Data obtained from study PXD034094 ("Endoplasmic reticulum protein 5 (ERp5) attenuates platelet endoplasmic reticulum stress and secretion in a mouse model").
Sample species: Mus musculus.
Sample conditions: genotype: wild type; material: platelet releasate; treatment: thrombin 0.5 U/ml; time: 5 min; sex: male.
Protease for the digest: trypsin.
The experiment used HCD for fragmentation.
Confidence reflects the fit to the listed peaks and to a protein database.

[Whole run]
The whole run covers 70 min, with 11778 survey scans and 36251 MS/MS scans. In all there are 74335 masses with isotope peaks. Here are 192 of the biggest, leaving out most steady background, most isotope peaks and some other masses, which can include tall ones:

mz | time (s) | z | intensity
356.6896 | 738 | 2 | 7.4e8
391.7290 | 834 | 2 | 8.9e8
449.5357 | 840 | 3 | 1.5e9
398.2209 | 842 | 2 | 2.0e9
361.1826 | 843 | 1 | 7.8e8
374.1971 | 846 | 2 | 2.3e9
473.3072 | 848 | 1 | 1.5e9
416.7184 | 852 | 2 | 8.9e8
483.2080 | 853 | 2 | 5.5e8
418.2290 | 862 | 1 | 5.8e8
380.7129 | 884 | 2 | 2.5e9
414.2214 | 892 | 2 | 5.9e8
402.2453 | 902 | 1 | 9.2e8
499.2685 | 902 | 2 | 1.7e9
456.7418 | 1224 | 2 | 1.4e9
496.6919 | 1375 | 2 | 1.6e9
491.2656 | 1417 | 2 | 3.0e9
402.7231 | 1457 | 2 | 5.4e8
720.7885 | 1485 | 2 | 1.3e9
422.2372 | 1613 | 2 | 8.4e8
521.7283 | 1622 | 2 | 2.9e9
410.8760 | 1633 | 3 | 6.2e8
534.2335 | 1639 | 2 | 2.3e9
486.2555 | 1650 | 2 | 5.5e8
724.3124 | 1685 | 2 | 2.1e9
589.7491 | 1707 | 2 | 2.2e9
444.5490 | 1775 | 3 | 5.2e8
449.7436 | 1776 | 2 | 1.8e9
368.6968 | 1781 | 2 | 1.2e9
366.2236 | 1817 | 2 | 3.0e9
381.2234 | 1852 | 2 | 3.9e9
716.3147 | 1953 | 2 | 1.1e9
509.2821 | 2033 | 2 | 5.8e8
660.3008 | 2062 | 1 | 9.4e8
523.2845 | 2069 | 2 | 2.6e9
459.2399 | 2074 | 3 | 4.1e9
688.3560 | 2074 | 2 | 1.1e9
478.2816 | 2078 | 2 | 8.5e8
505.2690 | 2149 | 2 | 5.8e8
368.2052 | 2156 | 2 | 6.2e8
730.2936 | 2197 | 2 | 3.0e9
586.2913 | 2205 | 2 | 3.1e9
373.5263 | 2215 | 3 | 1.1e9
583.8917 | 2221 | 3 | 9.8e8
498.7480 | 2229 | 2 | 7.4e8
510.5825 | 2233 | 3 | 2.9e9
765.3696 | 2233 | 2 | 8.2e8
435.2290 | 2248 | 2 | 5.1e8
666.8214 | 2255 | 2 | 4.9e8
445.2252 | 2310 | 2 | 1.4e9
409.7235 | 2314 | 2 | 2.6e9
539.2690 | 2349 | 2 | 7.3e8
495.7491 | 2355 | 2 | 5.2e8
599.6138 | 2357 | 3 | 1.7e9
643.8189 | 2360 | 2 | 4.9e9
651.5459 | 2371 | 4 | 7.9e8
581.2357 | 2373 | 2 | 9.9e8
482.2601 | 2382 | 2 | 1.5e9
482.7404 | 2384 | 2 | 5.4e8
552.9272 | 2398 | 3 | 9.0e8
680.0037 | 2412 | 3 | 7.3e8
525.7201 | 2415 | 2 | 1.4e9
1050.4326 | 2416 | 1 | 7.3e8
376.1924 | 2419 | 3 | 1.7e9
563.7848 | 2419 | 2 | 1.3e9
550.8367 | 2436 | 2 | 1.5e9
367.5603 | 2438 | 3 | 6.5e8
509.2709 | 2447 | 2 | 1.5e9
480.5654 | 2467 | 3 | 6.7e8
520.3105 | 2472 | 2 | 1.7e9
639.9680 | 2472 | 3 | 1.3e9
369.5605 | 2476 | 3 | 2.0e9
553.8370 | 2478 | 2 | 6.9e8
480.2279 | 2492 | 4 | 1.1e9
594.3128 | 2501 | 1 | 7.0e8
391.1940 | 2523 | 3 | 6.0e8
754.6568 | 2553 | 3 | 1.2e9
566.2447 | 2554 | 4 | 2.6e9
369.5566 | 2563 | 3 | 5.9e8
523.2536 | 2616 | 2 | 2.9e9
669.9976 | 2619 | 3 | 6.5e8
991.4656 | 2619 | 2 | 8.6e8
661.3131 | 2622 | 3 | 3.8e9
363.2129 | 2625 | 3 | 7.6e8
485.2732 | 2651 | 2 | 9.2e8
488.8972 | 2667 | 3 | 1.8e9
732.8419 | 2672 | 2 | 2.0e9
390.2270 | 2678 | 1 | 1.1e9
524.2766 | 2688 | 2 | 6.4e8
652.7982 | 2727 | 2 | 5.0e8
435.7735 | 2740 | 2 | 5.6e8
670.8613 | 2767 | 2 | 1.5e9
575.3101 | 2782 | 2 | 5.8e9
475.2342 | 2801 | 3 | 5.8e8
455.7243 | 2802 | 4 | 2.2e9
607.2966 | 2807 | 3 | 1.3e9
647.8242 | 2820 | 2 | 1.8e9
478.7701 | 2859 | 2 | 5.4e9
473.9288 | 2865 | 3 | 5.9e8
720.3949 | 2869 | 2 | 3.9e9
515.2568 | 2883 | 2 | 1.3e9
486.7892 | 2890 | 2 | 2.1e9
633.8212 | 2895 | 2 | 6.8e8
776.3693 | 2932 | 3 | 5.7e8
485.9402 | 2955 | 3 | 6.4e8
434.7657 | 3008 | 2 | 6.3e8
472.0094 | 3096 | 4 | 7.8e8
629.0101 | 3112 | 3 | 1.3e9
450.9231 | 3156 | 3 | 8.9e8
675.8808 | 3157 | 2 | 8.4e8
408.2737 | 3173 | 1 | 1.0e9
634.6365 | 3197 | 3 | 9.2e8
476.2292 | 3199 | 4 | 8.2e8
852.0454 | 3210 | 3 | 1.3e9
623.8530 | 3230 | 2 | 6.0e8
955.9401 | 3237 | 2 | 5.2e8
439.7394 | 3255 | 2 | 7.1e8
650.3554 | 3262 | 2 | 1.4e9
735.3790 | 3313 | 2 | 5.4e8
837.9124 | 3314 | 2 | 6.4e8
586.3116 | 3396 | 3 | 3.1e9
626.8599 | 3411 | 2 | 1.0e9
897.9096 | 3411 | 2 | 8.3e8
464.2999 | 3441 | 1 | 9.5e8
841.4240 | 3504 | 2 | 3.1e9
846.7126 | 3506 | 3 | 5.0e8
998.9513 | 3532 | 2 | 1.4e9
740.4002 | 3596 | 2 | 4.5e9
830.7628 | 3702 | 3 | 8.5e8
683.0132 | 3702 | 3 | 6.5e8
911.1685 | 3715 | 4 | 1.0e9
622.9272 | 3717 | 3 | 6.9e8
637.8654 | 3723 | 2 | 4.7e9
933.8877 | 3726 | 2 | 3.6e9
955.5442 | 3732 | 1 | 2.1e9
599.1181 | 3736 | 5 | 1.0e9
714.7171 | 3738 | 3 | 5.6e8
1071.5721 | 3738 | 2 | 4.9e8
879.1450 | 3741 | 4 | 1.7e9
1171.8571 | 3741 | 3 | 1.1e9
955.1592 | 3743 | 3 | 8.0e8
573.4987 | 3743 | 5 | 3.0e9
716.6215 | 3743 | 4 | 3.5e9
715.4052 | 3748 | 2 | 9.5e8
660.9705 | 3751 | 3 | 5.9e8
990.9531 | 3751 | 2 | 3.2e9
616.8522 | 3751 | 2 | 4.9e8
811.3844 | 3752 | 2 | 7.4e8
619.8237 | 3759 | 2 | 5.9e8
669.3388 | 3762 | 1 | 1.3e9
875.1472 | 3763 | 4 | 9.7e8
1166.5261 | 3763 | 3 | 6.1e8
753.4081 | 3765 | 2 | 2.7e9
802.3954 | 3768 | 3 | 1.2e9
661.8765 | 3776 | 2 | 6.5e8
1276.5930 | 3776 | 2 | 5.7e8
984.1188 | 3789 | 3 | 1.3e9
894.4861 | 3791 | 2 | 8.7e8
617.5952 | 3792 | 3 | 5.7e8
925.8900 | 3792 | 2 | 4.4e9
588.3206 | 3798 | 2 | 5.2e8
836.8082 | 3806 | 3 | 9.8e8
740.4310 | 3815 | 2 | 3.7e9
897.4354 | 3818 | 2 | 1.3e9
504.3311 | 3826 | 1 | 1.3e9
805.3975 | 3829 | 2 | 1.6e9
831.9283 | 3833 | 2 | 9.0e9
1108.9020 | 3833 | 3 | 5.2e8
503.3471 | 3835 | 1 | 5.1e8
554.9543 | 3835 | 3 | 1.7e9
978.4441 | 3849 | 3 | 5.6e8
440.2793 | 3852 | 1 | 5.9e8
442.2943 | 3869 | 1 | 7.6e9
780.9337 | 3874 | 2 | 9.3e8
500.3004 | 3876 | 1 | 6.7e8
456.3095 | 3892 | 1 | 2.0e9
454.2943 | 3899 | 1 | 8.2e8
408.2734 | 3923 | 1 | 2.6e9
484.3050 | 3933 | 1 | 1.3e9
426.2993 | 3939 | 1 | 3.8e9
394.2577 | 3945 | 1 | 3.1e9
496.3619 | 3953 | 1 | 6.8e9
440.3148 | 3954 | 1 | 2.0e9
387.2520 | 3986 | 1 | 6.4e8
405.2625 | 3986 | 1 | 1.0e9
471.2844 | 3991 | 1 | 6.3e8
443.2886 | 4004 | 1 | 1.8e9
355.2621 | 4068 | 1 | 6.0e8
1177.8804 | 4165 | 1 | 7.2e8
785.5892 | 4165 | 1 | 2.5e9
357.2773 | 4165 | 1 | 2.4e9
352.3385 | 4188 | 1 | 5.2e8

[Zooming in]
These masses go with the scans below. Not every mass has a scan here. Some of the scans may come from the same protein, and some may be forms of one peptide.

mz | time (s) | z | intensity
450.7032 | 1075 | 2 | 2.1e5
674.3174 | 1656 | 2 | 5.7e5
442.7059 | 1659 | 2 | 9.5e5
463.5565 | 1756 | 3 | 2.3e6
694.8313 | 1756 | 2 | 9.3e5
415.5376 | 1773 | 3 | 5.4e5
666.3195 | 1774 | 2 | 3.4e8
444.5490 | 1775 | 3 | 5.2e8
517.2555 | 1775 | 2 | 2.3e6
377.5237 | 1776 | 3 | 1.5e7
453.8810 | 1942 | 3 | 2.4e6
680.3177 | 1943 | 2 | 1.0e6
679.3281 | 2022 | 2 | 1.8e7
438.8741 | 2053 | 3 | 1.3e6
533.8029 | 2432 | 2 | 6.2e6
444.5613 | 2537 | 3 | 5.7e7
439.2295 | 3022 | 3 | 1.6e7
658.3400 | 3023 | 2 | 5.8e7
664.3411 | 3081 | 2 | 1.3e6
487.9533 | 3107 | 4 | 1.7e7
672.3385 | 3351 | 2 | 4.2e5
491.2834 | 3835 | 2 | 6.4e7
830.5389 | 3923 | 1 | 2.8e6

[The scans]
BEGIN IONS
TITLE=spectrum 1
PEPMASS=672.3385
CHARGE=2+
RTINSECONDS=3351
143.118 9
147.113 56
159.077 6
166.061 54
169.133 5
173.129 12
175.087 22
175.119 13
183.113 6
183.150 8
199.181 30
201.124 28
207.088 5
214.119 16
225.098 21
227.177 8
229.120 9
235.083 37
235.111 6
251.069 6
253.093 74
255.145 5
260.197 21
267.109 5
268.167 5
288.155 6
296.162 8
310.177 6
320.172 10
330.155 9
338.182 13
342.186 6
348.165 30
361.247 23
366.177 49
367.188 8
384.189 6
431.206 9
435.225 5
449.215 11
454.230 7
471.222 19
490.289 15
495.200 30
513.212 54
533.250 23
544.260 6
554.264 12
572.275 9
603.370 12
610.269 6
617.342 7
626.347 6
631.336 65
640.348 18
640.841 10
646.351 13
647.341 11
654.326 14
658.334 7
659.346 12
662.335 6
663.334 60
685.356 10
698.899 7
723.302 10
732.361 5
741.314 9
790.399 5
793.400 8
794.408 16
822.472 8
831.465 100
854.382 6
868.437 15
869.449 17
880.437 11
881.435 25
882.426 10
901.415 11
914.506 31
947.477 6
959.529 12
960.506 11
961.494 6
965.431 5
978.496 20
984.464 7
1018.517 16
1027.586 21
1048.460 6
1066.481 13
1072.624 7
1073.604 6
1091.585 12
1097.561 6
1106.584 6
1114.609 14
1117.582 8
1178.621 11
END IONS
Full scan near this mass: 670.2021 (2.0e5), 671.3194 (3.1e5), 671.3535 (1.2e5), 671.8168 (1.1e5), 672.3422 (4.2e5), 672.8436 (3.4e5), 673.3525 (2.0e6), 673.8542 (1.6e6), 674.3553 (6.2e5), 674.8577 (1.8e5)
Labelled peaks: y1 +K (147.113) | y2 +L (260.197) | y3 +T (361.247) | y4 +E (490.289) | y5 +L (603.370) | y7 +PM (831.465) | y8 +M(ox) (978.496) | y9 +L (1091.585) | y10 +S (1178.621) | b1 +(fo)-H (166.061) | b2 +S (253.093) | b3 +L (366.177) | b4 +M(ox) (513.212) | b5 +P (610.269) | b6 +M (741.314) | b7 +L (854.382) | y8-64 (914.506) | y9-64 (1027.586) | b2-18 (235.083) | b3-18 (348.165) | b4-64 (449.215) | b4-18 (495.200) | b6-18 (723.302) | b8-18 (965.431) | b9-18 (1066.481) | a2 (225.098) | a3 (338.182) | prec-18^2 (663.334) | internal-SL-28 (173.129) | internal-SL-18 (183.113) | internal-SL (201.124) | internal-PML (342.186) | internal-PMLET (572.275) | internal-PMLETL (685.356)
Best hit: (fo)-HSLM(ox)PMLETLK
Estimated confidence: very likely, 90%
From: Apolipoprotein A-I (Apoa1, Q00623)

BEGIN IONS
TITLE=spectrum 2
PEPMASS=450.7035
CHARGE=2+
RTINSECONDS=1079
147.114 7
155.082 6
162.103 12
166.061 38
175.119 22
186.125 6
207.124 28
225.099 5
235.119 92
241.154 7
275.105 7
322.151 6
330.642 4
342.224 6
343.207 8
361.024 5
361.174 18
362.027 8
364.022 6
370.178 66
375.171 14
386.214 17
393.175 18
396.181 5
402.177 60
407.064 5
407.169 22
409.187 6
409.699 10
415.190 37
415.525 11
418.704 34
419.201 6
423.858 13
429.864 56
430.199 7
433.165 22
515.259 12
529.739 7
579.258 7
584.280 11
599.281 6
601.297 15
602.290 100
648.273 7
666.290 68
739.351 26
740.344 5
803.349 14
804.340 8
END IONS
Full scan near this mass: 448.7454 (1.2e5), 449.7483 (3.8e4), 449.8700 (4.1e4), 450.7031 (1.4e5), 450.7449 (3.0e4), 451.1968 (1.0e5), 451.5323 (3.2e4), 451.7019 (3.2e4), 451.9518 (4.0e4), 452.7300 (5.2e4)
Labelled peaks: y1 +R (175.119) | y5 (666.290) | y6 +H (803.349) | y6^2 (402.177) | b2 +PH (235.119) | b3 +S (322.151) | b5 +EQ (579.258) | y3-64 (386.214) | y4-64 (515.259) | y5-64 (602.290) | y5-18 (648.273) | y6-64 (739.351) | y6-64^2 (370.178) | y6-18^2 (393.175) | a2 (207.124) | prec-64^2 (418.704)
Best hit: PHSEQM(ox)R
Estimated confidence: near certain, 98%
From: Apolipoprotein A-I (Apoa1, Q00623)

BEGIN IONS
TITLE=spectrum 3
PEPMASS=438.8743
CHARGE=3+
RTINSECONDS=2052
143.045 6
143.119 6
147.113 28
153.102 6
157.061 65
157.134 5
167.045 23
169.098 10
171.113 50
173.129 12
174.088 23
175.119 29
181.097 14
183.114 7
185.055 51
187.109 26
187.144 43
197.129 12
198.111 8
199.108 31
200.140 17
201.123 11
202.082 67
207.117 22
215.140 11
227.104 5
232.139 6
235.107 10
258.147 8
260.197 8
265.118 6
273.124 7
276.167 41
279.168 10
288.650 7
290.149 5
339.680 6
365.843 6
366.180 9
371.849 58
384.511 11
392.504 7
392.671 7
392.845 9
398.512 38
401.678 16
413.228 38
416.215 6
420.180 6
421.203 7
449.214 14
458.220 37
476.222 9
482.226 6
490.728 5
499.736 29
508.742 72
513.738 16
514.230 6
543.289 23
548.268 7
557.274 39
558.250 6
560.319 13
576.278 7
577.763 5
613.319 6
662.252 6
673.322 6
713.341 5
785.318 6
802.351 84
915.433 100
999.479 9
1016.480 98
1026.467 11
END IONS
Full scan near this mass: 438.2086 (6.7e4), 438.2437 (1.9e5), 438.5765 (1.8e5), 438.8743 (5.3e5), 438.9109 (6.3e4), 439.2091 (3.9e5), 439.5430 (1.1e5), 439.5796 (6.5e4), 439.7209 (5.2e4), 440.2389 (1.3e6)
Labelled peaks: y1 +R (175.119) | y2 +T (276.167) | y3 +H (413.228) | y3^2 (207.117) | y4^2 +Y (288.650) | y6 +N(-nh3)E (802.351) | y6^2 (401.678) | y7 +L (915.433) | y7^2 (458.220) | y8 +T (1016.480) | y8^2 (508.742) | y9^2 +P (557.274) | y9^3 (371.849) | b2 +SN (202.082) | y3-18^2 (198.111) | y6-17 (785.318) | y6-18^2 (392.671) | y7-18^2 (449.214) | y8-18^2 (499.736) | y9-18^2 (548.268) | b2-17 (185.055) | a2 (174.088) | internal-PT-28 (171.113) | internal-PT-18 (181.097) | internal-TL-28 (187.144) | internal-TL-18 (197.129) | internal-PT (199.108) | internal-TL (215.140)
Best hit: SNPTLN(-nh3)EYHTR
Estimated confidence: likely, 75%
Runners-up: other - long shot, 25%
From: Apolipoprotein A-I (Apoa1, Q00623), if the peptide is right

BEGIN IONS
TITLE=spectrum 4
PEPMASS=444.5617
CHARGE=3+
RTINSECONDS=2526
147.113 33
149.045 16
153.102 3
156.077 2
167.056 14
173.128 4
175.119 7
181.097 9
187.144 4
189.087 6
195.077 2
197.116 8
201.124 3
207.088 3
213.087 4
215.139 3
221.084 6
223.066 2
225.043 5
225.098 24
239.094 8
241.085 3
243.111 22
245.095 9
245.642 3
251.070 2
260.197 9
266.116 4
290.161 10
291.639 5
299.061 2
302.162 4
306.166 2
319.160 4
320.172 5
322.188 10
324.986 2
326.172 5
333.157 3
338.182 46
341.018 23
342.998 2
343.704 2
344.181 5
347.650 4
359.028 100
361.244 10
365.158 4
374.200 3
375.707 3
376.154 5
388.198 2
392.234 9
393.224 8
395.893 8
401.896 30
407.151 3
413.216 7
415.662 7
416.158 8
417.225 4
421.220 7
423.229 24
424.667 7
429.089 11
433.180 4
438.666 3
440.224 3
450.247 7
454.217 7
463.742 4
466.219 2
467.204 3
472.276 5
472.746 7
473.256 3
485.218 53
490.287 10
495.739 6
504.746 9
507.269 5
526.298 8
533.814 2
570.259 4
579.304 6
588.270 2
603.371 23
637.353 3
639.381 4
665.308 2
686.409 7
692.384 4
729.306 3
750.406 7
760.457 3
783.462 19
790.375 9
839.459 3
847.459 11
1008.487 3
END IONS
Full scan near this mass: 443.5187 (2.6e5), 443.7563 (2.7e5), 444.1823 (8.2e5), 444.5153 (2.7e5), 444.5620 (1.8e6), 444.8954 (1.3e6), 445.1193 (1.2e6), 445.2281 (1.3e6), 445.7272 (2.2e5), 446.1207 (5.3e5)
Relative to scan 1, the neutral mass is about 12.00 Da lighter. Recurring here: that scan's y1, y2, y3, y4 and y5. Shifted by that mass: that scan's b6 to 729.306.
Labelled peaks: y1 +K (147.113) | y2 +L (260.197) | y3 +T (361.244) | y4 +E (490.287) | y5 +L (603.371) | y6 +M(ox) (750.406) | y6^2 (375.707) | y7 +P (847.459) | b2 +HS (225.098) | b3 +L (338.182) | b4 +M(ox) (485.218) | b4^2 (243.111) | b5^2 +P (291.639) | b6 +M(ox) (729.306) | b6^2 (365.158) | y4-18 (472.276) | y4-17 (473.256) | y6-64 (686.409) | y7-64 (783.462) | b2-18 (207.088) | b3-18 (320.172) | b4-64 (421.220) | b4-18 (467.204) | b6-64 (665.308) | b9-64 (1008.487) | prec-64^3 (423.229) | internal-LET-18 (326.172) | internal-LET (344.181) | internal-PM(ox)LET (588.270)
Best hit: HSLM(ox)PM(ox)LETLK
Estimated confidence: near certain, 99%
From: Apolipoprotein A-I (Apoa1, Q00623)

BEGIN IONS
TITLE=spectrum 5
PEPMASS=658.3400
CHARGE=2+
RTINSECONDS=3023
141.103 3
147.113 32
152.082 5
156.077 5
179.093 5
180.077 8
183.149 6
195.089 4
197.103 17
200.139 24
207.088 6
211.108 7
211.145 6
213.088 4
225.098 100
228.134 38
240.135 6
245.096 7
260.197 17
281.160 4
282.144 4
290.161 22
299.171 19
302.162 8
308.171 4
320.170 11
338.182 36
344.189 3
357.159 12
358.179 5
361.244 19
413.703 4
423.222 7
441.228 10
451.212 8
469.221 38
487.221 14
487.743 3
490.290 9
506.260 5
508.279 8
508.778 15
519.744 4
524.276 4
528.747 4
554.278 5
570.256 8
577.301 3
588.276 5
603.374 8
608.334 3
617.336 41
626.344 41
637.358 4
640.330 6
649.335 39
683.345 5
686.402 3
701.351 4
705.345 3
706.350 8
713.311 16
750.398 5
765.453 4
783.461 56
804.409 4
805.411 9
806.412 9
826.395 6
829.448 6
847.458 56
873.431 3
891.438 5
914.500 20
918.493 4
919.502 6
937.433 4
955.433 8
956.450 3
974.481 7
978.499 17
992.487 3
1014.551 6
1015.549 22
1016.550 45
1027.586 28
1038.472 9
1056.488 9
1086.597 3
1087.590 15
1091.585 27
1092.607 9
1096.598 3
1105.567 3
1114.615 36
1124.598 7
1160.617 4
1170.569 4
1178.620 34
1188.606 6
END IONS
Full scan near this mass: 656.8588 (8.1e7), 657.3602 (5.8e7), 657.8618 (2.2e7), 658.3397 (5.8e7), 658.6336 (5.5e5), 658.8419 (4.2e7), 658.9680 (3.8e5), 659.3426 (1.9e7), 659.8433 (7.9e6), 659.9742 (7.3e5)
Compared with scan 4, the neutral mass is about 16.00 Da lighter. Recurring here: that scan's b2, b3, y1, y2, y3, y4, y5 and y7. Moved by the same mass, divided by the ion's charge: that scan's b4 to 469.221, b6 to 713.311, b6^2 to 357.159.
Labelled peaks: y1 +K (147.113) | y2 +L (260.197) | y3 +T (361.244) | y4 +E (490.290) | y5 +L (603.374) | y7 +PM(ox) (847.458) | y8 +M (978.499) | y9 +L (1091.585) | y10 +S (1178.620) | b2 +HS (225.098) | b3 +L (338.182) | b4 +M (469.221) | b6 +PM(ox) (713.311) | b6^2 (357.159) | b7 +L (826.395) | b7^2 (413.703) | b8 +E (955.433) | b9 +T (1056.488) | b9^2 (528.747) | y7-64 (783.461) | y7-18 (829.448) | y8-64 (914.500) | y9-64 (1027.586) | y10-64 (1114.615) | b2-18 (207.088) | b3-18 (320.170) | b4-18 (451.212) | b8-64 (891.438) | b8-18 (937.433) | b9-64 (992.487) | b9-18 (1038.472) | b9-18^2 (519.744) | b10-64 (1105.567) | a2 (197.103) | a4 (441.228) | prec-64^2 (626.344) | prec-18^2 (649.335) | internal-PM(ox) (245.096) | internal-PM(ox)L (358.179) | internal-PM(ox)LE (487.221) | internal-PM(ox)LETL (701.351)
Best hit: HSLMPM(ox)LETLK
Estimated confidence: near certain, 99%
From: Apolipoprotein A-I (Apoa1, Q00623)
Likely co-fragmented peptide: NLAPLVEDVQSK (2+, m/z 656.86): b2 (228.134) | b3 (299.171) | y6 (705.345) | y7 (804.409) | y9 (1014.551)

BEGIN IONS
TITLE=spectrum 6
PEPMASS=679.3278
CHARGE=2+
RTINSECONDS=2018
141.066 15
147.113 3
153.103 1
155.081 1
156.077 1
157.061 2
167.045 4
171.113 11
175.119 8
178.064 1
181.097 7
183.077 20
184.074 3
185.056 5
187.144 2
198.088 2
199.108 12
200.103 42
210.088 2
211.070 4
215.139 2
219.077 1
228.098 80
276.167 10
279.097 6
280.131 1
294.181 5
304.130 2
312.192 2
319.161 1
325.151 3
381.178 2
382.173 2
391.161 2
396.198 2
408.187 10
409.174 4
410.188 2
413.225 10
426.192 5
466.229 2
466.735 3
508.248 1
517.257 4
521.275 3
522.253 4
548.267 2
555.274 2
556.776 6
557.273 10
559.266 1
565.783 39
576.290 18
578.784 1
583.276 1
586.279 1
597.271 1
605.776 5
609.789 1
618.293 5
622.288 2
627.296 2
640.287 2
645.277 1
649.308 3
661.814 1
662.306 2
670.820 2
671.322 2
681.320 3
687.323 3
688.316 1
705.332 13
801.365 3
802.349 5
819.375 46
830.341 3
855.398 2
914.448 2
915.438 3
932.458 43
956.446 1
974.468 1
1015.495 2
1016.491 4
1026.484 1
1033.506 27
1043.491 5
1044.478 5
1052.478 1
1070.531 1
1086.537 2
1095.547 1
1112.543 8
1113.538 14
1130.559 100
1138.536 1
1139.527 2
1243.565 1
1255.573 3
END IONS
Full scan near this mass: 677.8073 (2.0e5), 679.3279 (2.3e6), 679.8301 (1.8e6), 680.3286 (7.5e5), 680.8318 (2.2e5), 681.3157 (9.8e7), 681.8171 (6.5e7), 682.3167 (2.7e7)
Labelled peaks: y1 +R (175.119) | y2 +T (276.167) | y3 +H (413.225) | y4 +Y (576.290) | y5 +E (705.332) | y6 +N (819.375) | y6^2 (410.188) | y7 +L (932.458) | y7^2 (466.735) | y8 +T (1033.506) | y8^2 (517.257) | y9 +P (1130.559) | y9^2 (565.783) | b2 +(+26)-SN (228.098) | b3 +P (325.151) | y3-17 (396.198) | y4-17 (559.266) | y5-18 (687.323) | y6-18 (801.365) | y6-17 (802.349) | y7-18 (914.448) | y7-17 (915.438) | y8-18 (1015.495) | y8-18^2 (508.248) | y9-18 (1112.543) | y9-17 (1113.538) | y9-18^2 (556.776) | y9-17^2 (557.273) | b2-18 (210.088) | b2-17 (211.070) | b4-18 (408.187) | b4-17 (409.174) | b5-18 (521.275) | b5-17 (522.253) | a2 (200.103) | prec-17^2 (670.820) | internal-PT-28 (171.113) | internal-PT-18 (181.097) | internal-TL-28 (187.144) | internal-PT (199.108) | internal-TL (215.139) | internal-PTL-18 (294.181) | internal-PTL (312.192) | internal-PTLNE (555.274) | prec-17^2 iso1 (671.322)
Best hit: (+26)-SNPTLNEYHTR
Estimated confidence: likely, 70%
Runners-up: other - long shot, 30%
From: Apolipoprotein A-I (Apoa1, Q00623), if the peptide is right

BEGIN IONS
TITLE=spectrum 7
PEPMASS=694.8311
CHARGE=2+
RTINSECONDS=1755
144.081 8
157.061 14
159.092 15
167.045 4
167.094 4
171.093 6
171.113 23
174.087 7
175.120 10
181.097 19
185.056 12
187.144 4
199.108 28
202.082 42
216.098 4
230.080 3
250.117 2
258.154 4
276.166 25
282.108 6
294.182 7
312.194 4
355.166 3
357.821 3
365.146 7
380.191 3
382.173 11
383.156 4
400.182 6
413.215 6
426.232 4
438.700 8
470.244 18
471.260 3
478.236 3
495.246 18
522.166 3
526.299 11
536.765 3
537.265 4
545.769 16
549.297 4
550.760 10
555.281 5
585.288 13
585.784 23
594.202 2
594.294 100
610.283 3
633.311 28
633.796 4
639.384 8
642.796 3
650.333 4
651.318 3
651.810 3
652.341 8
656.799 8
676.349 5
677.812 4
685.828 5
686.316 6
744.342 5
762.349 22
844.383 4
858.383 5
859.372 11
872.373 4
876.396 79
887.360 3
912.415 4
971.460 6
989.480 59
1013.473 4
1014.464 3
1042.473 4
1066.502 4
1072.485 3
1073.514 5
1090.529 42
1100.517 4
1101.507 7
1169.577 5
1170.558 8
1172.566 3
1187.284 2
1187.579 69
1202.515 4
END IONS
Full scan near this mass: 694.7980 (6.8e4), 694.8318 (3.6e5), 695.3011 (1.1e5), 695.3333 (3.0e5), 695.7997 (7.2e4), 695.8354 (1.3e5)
Labelled peaks: y1 +R (175.120) | y2 +T (276.166) | y3 +H(cam) (470.244) | y4 +Y (633.311) | y5 +E (762.349) | y6 +N (876.396) | y6^2 (438.700) | y7 +L (989.480) | y7^2 (495.246) | y8 +T (1090.529) | y8^2 (545.769) | y9 +P (1187.579) | y9^2 (594.294) | y10^2 +N (651.318) | b2 +SN (202.082) | b4 +PT (400.182) | y2-18 (258.154) | y5-18 (744.342) | y6-18 (858.383) | y6-17 (859.372) | y8-18^2 (536.765) | y9-18 (1169.577) | y9-17 (1170.558) | y9-18^2 (585.288) | y9-17^2 (585.784) | b2-17 (185.056) | b3-17 (282.108) | b4-18 (382.173) | b4-17 (383.156) | b6-17 (610.283) | a2 (174.087) | prec-18^2 (685.828) | prec-17^2 (686.316) | internal-PT-28 (171.113) | internal-PT-18 (181.097) | internal-PT (199.108) | internal-PTL-18 (294.182) | internal-PTL (312.194) | internal-NPTL (426.232) | internal-PTLNE (555.281)
Best hit: SNPTLNEYH(cam)TR
Estimated confidence: very likely, 90%
From: Apolipoprotein A-I (Apoa1, Q00623)

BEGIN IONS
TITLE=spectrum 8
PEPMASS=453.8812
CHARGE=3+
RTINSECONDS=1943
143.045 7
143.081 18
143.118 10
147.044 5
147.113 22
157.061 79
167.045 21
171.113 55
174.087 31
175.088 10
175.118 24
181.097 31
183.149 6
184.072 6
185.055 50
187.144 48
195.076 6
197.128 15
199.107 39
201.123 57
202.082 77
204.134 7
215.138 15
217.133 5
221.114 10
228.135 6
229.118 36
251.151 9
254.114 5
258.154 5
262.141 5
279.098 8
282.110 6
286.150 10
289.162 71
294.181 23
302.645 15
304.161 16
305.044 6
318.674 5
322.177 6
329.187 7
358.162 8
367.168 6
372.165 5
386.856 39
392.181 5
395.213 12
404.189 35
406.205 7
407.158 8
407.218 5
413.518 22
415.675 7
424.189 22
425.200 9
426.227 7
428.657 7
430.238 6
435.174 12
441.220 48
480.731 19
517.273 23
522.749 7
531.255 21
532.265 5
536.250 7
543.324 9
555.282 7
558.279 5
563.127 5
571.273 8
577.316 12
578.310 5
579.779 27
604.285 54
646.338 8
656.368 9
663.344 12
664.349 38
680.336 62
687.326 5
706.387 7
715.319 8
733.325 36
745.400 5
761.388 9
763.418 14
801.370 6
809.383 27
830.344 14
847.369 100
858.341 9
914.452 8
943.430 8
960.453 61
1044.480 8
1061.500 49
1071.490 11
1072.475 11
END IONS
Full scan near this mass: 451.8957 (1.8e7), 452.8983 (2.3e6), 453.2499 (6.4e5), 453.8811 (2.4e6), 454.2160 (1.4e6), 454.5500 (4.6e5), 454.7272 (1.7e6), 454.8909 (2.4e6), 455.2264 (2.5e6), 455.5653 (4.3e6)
Against scan 7, the neutral mass is about 29.03 Da lighter. The peaks in common include that scan's b2 and y1. Shifted by that mass, divided by the ion's charge: that scan's y3 to 441.220, y4 to 604.285, y5 to 733.325, y6 to 847.369, y6^2 to 424.189.
Labelled peaks: y1 +R (175.118) | y2 +T(fo) (304.161) | y3 +H (441.220) | y3^2 (221.114) | y4 +Y (604.285) | y4^2 (302.645) | y5 +E (733.325) | y5^2 (367.168) | y6 +N (847.369) | y6^2 (424.189) | y7 +L (960.453) | y7^2 (480.731) | y8 +T (1061.500) | y8^2 (531.255) | y9^2 +P (579.779) | y9^3 (386.856) | b2 +SN (202.082) | y2-18 (286.150) | y5-18 (715.319) | y5-18^2 (358.162) | y6-17 (830.344) | y6-17^2 (415.675) | y7-17 (943.430) | y8-17 (1044.480) | y9-17^2 (571.273) | b2-18 (184.072) | b2-17 (185.055) | b3-17 (282.110) | a2 (174.087) | internal-NEY (407.158)
Best hit: SNPTLNEYHT(fo)R
Estimated confidence: very likely, 90%
From: Apolipoprotein A-I (Apoa1, Q00623)

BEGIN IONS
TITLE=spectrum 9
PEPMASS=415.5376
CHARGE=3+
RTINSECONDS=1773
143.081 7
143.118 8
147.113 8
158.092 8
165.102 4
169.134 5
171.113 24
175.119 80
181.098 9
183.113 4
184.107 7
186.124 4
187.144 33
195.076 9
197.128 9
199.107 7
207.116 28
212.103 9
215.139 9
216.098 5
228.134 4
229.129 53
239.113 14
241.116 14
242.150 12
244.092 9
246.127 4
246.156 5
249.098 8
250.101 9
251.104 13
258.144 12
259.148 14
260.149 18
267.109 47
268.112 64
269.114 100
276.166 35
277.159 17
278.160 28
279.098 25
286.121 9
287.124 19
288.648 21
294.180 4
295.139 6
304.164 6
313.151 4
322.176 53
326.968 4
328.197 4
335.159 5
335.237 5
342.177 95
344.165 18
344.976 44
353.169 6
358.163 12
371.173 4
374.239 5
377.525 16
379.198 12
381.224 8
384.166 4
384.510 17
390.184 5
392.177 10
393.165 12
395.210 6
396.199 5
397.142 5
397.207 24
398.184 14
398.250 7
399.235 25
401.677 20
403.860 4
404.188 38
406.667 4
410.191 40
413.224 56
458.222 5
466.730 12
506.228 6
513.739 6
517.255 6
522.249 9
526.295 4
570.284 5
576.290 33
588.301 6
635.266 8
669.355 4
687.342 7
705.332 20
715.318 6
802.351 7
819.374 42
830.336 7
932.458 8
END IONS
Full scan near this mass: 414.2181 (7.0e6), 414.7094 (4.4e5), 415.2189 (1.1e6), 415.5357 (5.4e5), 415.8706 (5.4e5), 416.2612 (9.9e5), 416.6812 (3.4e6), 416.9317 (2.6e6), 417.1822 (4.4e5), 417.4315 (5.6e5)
Labelled peaks: y1 +R (175.119) | y2 +T (276.166) | y3 +H (413.224) | y3^2 (207.116) | y4 +Y (576.290) | y4^2 (288.648) | y5 +E (705.332) | y5^2 (353.169) | y6 +N (819.374) | y6^2 (410.191) | y7 +L (932.458) | y7^2 (466.730) | y8^2 +T (517.255) | y9^3 +P (377.525) | b2 +NP (212.103) | b3 +T (313.151) | y1-17 (158.092) | y3-18 (395.210) | y3-17 (396.199) | y5-18^2 (344.165) | y6-17 (802.351) | y6-17^2 (401.677) | y7-17^2 (458.222) | b2-17 (195.076) | b3-18 (295.139) | a2 (184.107)
Best hit: NPTLNEYHTR
Estimated confidence: near certain, 99%
From: Apolipoprotein A-I (Apoa1, Q00623)

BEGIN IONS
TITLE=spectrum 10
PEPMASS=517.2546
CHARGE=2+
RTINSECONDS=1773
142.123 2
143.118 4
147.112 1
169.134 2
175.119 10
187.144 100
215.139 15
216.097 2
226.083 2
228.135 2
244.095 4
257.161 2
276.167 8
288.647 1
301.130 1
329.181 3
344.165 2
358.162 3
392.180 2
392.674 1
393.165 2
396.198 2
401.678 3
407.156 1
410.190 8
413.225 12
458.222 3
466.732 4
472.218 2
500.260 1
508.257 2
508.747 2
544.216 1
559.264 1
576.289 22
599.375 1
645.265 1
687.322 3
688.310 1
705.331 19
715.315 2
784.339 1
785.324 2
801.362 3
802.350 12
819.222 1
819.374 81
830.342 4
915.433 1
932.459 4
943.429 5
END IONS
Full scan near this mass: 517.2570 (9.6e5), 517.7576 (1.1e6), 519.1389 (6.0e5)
Compared with scan 9, the neutral mass is about 211.10 Da lighter. The peaks in common include that scan's y3, y4, y4^2, y5, y6, y6^2, y7 and y7^2.
Labelled peaks: y1 +R (175.119) | y2 +T (276.167) | y3 +H (413.225) | y4 +Y (576.289) | y4^2 (288.647) | y5 +E (705.331) | y6 +N (819.374) | y6^2 (410.190) | y7 +L (932.459) | y7^2 (466.732) | b2 +TL (215.139) | b3 +N (329.181) | b4 +E (458.222) | y3-17 (396.198) | y4-17 (559.264) | y5-18 (687.322) | y5-17 (688.310) | y5-18^2 (344.165) | y6-18 (801.362) | y6-17 (802.350) | y6-17^2 (401.678) | y7-17 (915.433) | a2 (187.144) | prec-18^2 (508.257) | prec-17^2 (508.747) | internal-NE-28 (216.097) | internal-NE-18 (226.083) | internal-LN (228.135) | internal-NE (244.095) | internal-YH (301.130) | internal-NEY (407.156) | internal-NEYH (544.216)
Best hit: TLNEYHTR
Estimated confidence: near certain, 99%
From: Apolipoprotein A-I (Apoa1, Q00623)

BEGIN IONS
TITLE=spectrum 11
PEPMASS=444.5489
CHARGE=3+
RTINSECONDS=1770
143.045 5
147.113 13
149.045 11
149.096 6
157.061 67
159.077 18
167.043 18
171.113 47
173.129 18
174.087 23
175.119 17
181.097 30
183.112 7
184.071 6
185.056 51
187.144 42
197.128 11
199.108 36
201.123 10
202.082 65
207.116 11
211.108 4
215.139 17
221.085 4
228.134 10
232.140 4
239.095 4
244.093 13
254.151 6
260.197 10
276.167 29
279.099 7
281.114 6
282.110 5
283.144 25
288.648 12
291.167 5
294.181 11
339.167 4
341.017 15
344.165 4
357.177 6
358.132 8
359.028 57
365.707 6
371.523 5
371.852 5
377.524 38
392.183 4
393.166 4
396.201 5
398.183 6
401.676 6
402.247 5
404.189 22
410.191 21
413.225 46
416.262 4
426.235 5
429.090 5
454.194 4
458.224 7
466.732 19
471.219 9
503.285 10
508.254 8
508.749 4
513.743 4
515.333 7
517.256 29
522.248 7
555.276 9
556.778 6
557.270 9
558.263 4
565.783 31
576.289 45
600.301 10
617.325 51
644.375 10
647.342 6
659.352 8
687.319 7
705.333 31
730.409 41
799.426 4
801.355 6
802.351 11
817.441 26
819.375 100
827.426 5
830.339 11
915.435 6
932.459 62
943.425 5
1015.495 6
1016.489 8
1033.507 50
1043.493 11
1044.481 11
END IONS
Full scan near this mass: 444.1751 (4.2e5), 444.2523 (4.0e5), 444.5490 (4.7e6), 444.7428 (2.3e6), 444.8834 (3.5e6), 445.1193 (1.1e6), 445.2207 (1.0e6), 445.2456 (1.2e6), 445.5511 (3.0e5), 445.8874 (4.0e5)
Compared with scan 7, this peptide measures about 57.02 Da lighter. Shared peaks include scan 7's b2, y1 and y2. Moved by the same mass, divided by the ion's charge: scan 7's y3 to 413.225, y4 to 576.289, y5 to 705.333, y6 to 819.375, y6^2 to 410.191.
Labelled peaks: y1 +R (175.119) | y2 +T (276.167) | y3 +H (413.225) | y3^2 (207.116) | y4 +Y (576.289) | y4^2 (288.648) | y5 +E (705.333) | y6 +N (819.375) | y6^2 (410.191) | y7 +L (932.459) | y7^2 (466.732) | y8 +T (1033.507) | y8^2 (517.256) | y9^2 +P (565.783) | y9^3 (377.524) | b2 +SN (202.082) | y3-17 (396.201) | y5-18 (687.319) | y5-18^2 (344.165) | y6-17 (802.351) | y6-17^2 (401.676) | y7-17 (915.435) | y7-17^2 (458.224) | y8-18 (1015.495) | y8-17 (1016.489) | y8-18^2 (508.254) | y9-18^2 (556.778) | y9-17^2 (557.270) | b2-18 (184.071) | b2-17 (185.056) | b3-17 (282.110) | a2 (174.087) | internal-PT-28 (171.113) | internal-PT-18 (181.097) | internal-TL-28 (187.144) | internal-TL-18 (197.128) | internal-PT (199.108) | internal-TL (215.139) | internal-LN (228.134) | internal-NE (244.093) | internal-LNE-18 (339.167) | internal-LNE (357.177) | internal-NPTL (426.235) | internal-PTLNE (555.276)
Best hit: SNPTLNEYHTR
Estimated confidence: near certain, 99%
From: Apolipoprotein A-I (Apoa1, Q00623)

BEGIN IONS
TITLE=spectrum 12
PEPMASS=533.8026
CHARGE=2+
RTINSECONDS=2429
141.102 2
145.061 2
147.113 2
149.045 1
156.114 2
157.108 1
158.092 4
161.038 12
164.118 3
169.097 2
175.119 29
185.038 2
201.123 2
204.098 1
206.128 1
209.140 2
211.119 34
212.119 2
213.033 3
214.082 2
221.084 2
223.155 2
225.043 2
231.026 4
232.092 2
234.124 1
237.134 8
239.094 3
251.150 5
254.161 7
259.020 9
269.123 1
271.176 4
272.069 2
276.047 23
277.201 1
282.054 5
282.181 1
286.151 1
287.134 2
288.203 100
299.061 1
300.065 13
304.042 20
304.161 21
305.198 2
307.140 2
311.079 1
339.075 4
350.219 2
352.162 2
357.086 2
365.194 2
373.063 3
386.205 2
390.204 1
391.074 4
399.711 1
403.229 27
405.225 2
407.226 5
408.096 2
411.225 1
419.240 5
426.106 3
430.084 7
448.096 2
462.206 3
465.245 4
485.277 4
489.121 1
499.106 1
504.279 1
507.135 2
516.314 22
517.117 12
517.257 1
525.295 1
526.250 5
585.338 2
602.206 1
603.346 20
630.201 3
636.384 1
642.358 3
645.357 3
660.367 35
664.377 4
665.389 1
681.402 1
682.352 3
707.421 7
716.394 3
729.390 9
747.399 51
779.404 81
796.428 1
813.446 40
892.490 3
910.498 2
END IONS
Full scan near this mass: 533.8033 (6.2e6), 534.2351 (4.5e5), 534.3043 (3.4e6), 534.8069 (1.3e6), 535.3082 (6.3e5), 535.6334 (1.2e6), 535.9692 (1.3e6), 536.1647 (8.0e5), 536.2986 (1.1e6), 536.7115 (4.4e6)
Labelled peaks: y1 +R (175.119) | y2 +L (288.203) | y3 +D (403.229) | y5 +LE (645.357) | y6 +A (716.394) | y7 +P (813.446) | y7^2 (407.226) | y8^2 +R (485.277) | b2 +(+26)-AR (254.161) | b6 (664.377) | b7 +D (779.404) | b7^2 (390.204) | b8 +L (892.490) | y1-18 (157.108) | y1-17 (158.092) | y2-17 (271.176) | y3-17 (386.205) | b2-17 (237.134) | b4-17 (405.225) | a6 (636.384) | prec-17^2 (525.295) | internal-PA-28 (141.102) | internal-PA (169.097) | internal-PAL (282.181) | internal-PALE (411.225) | internal-PALED (526.250)
Best hit: (+26)-ARPALEDLR
Estimated confidence: likely, 80%
Runners-up: other - long shot, 20%
From: Apolipoprotein A-I (Apoa1, Q00623), if the peptide is right

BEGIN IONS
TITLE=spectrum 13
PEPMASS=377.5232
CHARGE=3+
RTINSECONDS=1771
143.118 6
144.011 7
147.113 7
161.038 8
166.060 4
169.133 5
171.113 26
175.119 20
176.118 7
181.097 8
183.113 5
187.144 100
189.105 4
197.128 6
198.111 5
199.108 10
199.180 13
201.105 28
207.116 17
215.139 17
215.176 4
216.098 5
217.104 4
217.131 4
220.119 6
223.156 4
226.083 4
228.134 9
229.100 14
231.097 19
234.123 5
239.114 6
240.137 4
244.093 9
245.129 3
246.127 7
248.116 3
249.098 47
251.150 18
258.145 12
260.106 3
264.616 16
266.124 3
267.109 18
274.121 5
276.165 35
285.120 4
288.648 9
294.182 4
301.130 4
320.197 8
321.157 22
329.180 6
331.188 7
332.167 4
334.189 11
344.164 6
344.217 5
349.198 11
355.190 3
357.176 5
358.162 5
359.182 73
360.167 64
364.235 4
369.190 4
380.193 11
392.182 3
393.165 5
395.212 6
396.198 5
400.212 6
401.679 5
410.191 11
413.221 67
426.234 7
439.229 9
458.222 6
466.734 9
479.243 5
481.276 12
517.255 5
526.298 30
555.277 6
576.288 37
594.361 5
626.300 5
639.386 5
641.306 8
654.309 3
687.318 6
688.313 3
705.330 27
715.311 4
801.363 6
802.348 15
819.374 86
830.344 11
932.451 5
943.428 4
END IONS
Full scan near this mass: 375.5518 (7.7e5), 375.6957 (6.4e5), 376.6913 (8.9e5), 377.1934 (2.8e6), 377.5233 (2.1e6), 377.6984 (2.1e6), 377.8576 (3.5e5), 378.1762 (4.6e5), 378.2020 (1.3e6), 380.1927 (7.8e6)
Compared with scan 10, the neutral mass is about 97.05 Da heavier. The two peak together, so the shorter may have broken off the longer in the ion source. Shared peaks include that scan's y3, y4, y4^2, y5, y6, y6^2, y7 and y7^2. Moved by the same mass: scan 10's b3 to 426.234 (b4 here), b4 to 555.277 (b5 here).
Labelled peaks: y1 +R (175.119) | y2 +T (276.165) | y3 +H (413.221) | y3^2 (207.116) | y4 +Y (576.288) | y4^2 (288.648) | y5 +E (705.330) | y6 +N (819.374) | y6^2 (410.191) | y7 +L (932.451) | y7^2 (466.734) | y8^2 +T (517.255) | b2 +PT (199.108) | b4 +LN (426.234) | b5 +E (555.277) | y3-18 (395.212) | y3-17 (396.198) | y3-18^2 (198.111) | y5-18 (687.318) | y5-18^2 (344.164) | y6-18 (801.363) | y6-17 (802.348) | y6-17^2 (401.679) | y7-17^2 (458.222) | b2-18 (181.097) | b3-18 (294.182) | a2 (171.113) | internal-TLN (329.180) | internal-LNE (357.176)
Best hit: PTLNEYHTR
Estimated confidence: near certain, 99%
From: Apolipoprotein A-I (Apoa1, Q00623)

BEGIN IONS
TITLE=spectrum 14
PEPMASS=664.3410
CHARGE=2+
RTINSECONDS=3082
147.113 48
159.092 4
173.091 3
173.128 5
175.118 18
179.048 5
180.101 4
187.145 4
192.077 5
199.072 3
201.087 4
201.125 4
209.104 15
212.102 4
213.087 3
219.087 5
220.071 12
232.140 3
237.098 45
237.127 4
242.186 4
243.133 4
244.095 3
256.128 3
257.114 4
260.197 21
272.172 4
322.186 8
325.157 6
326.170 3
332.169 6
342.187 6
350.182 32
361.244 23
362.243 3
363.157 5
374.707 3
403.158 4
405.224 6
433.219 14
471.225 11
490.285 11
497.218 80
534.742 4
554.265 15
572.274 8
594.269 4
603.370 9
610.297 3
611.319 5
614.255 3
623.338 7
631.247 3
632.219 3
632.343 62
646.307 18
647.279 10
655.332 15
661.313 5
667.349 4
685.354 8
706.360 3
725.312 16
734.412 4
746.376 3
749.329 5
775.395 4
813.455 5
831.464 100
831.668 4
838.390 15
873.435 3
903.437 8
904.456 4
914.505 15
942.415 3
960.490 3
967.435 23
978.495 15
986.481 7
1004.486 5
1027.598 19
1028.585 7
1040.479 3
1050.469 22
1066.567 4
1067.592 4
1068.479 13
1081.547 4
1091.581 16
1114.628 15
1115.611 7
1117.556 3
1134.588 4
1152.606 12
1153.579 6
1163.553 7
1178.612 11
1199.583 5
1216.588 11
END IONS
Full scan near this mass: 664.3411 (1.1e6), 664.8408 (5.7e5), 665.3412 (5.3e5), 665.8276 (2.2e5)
Labelled peaks: y1 +K (147.113) | y2 +L (260.197) | y3 +T (361.244) | y4 +E (490.285) | y5 +L (603.370) | y6 +M (734.412) | y7 +P (831.464) | b4 (497.218) | b5 +P (594.269) | b6 +M (725.312) | b6^2 (363.157) | b7 +L (838.390) | b8 +E (967.435) | b9 +T (1068.479) | b9^2 (534.742) | y2-18 (242.186) | y7-18 (813.455) | b9-18 (1050.469) | b10-18 (1163.553) | prec-18^2 (655.332) | internal-LMP (342.187) | internal-PMLE (471.225) | internal-PMLET (572.274) | internal-PMLETL (685.354)
Best hit: HS(fo)LMPMLETLK
Estimated confidence: toss-up, 50%
Runners-up: (fo)-HSLMPMLETLK - long shot, 30%; other - long shot, 20%
The fragments leave the site open.
From: Apolipoprotein A-I (Apoa1, Q00623), if the peptide is right

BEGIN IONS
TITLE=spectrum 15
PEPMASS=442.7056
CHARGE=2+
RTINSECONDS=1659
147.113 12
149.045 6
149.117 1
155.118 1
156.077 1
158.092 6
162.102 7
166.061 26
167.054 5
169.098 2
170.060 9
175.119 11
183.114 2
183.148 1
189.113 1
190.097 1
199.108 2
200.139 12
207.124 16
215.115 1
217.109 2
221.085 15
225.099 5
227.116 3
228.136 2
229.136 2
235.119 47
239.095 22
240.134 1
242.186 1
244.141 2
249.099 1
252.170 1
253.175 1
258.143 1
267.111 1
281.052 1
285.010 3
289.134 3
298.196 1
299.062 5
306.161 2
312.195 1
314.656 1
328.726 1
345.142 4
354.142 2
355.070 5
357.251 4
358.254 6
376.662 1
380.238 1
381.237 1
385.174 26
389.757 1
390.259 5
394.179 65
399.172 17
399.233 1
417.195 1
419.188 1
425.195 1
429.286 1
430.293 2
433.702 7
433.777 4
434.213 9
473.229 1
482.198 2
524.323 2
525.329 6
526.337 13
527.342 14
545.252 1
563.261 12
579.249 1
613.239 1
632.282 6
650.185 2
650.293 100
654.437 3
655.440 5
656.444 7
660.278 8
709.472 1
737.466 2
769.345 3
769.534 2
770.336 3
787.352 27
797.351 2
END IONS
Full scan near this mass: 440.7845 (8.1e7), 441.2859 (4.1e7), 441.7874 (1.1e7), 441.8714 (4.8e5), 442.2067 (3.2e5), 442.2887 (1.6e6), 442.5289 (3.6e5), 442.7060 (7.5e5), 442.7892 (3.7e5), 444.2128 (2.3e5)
Compared with scan 2, the neutral mass is about 16.00 Da lighter. Shared peaks include that scan's b2, b5 and y1. Shifted by that mass, divided by the ion's charge: that scan's y5 to 650.293, y6 to 787.352, y6^2 to 394.179.
Labelled peaks: y1 +R (175.119) | y2 +M (306.161) | y4 +EQ (563.261) | y5 +S (650.293) | y6 +H (787.352) | y6^2 (394.179) | b2 +PH (235.119) | b5 +SEQ (579.249) | y1-17 (158.092) | y2-17 (289.134) | y3-17 (417.195) | y4-18 (545.252) | y5-18 (632.282) | y6-18 (769.345) | y6-18^2 (385.174) | b2-18 (217.109) | a2 (207.124) | prec-18^2 (433.702) | internal-HS (225.099) | internal-SEQ (345.142) | internal-HSE (354.142) | internal-HSEQ (482.198)
Best hit: PHSEQMR
Estimated confidence: near certain, 99%
From: Apolipoprotein A-I (Apoa1, Q00623)

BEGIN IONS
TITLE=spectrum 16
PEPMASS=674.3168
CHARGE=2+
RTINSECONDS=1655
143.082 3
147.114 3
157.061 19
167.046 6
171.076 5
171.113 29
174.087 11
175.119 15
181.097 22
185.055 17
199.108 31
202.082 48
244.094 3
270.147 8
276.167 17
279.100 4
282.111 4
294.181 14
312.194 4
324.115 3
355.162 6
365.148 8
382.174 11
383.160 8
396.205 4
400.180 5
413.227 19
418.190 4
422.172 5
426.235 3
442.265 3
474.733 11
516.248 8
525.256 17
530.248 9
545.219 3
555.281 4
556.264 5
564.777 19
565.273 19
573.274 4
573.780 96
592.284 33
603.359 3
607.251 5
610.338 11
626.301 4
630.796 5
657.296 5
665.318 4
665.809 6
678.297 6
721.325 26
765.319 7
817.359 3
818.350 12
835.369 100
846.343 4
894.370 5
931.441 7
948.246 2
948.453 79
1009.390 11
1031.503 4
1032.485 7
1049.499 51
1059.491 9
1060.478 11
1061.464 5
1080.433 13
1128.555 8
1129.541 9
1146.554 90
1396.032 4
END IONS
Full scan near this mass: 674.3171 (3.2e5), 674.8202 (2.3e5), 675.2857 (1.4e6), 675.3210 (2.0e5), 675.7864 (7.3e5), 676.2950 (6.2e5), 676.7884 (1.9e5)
Labelled peaks: y1 +R (175.119) | y2 +T (276.167) | y4 +YH(ox) (592.284) | y5 +E (721.325) | y6 +N (835.369) | y6^2 (418.190) | y7 +L (948.453) | y7^2 (474.733) | y8 +T (1049.499) | y8^2 (525.256) | y9 +P (1146.554) | y9^2 (573.780) | y10^2 +N (630.796) | b2 +SN (202.082) | b4 +PT (400.180) | y6-18 (817.359) | y6-17 (818.350) | y8-18^2 (516.248) | y9-18^2 (564.777) | y9-17^2 (565.273) | b2-17 (185.055) | b3-17 (282.111) | b4-18 (382.174) | b4-17 (383.160) | a2 (174.087) | prec-18^2 (665.318) | prec-17^2 (665.809) | internal-PT-28 (171.113) | internal-PT-18 (181.097) | internal-PT (199.108) | internal-NE (244.094) | internal-PTL-18 (294.181) | internal-PTL (312.194) | internal-NPTL (426.235) | internal-PTLNE (555.281)
Best hit: SNPTLNEYH(ox)TR
Estimated confidence: long shot, 25%
Runners-up: other - likely, 75%
From: Apolipoprotein A-I (Apoa1, Q00623), if the peptide is right

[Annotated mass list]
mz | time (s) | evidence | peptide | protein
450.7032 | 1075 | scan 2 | PHSEQM(ox)R | Apoa1
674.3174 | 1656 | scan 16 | SNPTLNEYH(ox)TR (only a guess) | Apoa1, if the peptide is right
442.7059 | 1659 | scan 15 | PHSEQMR | Apoa1
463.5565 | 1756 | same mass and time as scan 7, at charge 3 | SNPTLNEYH(cam)TR | Apoa1
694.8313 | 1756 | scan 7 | SNPTLNEYH(cam)TR | Apoa1
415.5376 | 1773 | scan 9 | NPTLNEYHTR | Apoa1
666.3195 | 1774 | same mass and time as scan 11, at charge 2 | SNPTLNEYHTR | Apoa1
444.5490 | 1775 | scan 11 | SNPTLNEYHTR | Apoa1
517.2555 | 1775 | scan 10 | TLNEYHTR | Apoa1
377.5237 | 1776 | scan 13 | PTLNEYHTR | Apoa1
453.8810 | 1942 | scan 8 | SNPTLNEYHT(fo)R | Apoa1
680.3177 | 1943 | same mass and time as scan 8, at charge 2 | SNPTLNEYHT(fo)R | Apoa1
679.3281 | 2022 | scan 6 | (+26)-SNPTLNEYHTR (uncertain) | Apoa1, if the peptide is right
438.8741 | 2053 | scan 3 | SNPTLN(-nh3)EYHTR (uncertain) | Apoa1, if the peptide is right
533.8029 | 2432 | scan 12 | (+26)-ARPALEDLR (uncertain) | Apoa1, if the peptide is right
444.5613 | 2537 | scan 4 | HSLM(ox)PM(ox)LETLK | Apoa1
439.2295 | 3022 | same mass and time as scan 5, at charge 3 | HSLMPM(ox)LETLK | Apoa1
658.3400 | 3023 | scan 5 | HSLMPM(ox)LETLK | Apoa1
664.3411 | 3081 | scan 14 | HS(fo)LMPMLETLK (only a guess) | Apoa1, if the peptide is right
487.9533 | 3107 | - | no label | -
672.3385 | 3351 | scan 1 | (fo)-HSLM(ox)PMLETLK | Apoa1
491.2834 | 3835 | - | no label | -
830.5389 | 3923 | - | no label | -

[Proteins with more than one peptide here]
- Scans 1, 2, 4, 5, 7, 8, 9, 10, 11, 13 and 15: 6 peptides of Apolipoprotein A-I (Apoa1, Q00623). These scans cover residues 188-194, 206-216 and 237-247 of its 264 residues. Scans 3, 6, 12, 14 and 16 may belong here too.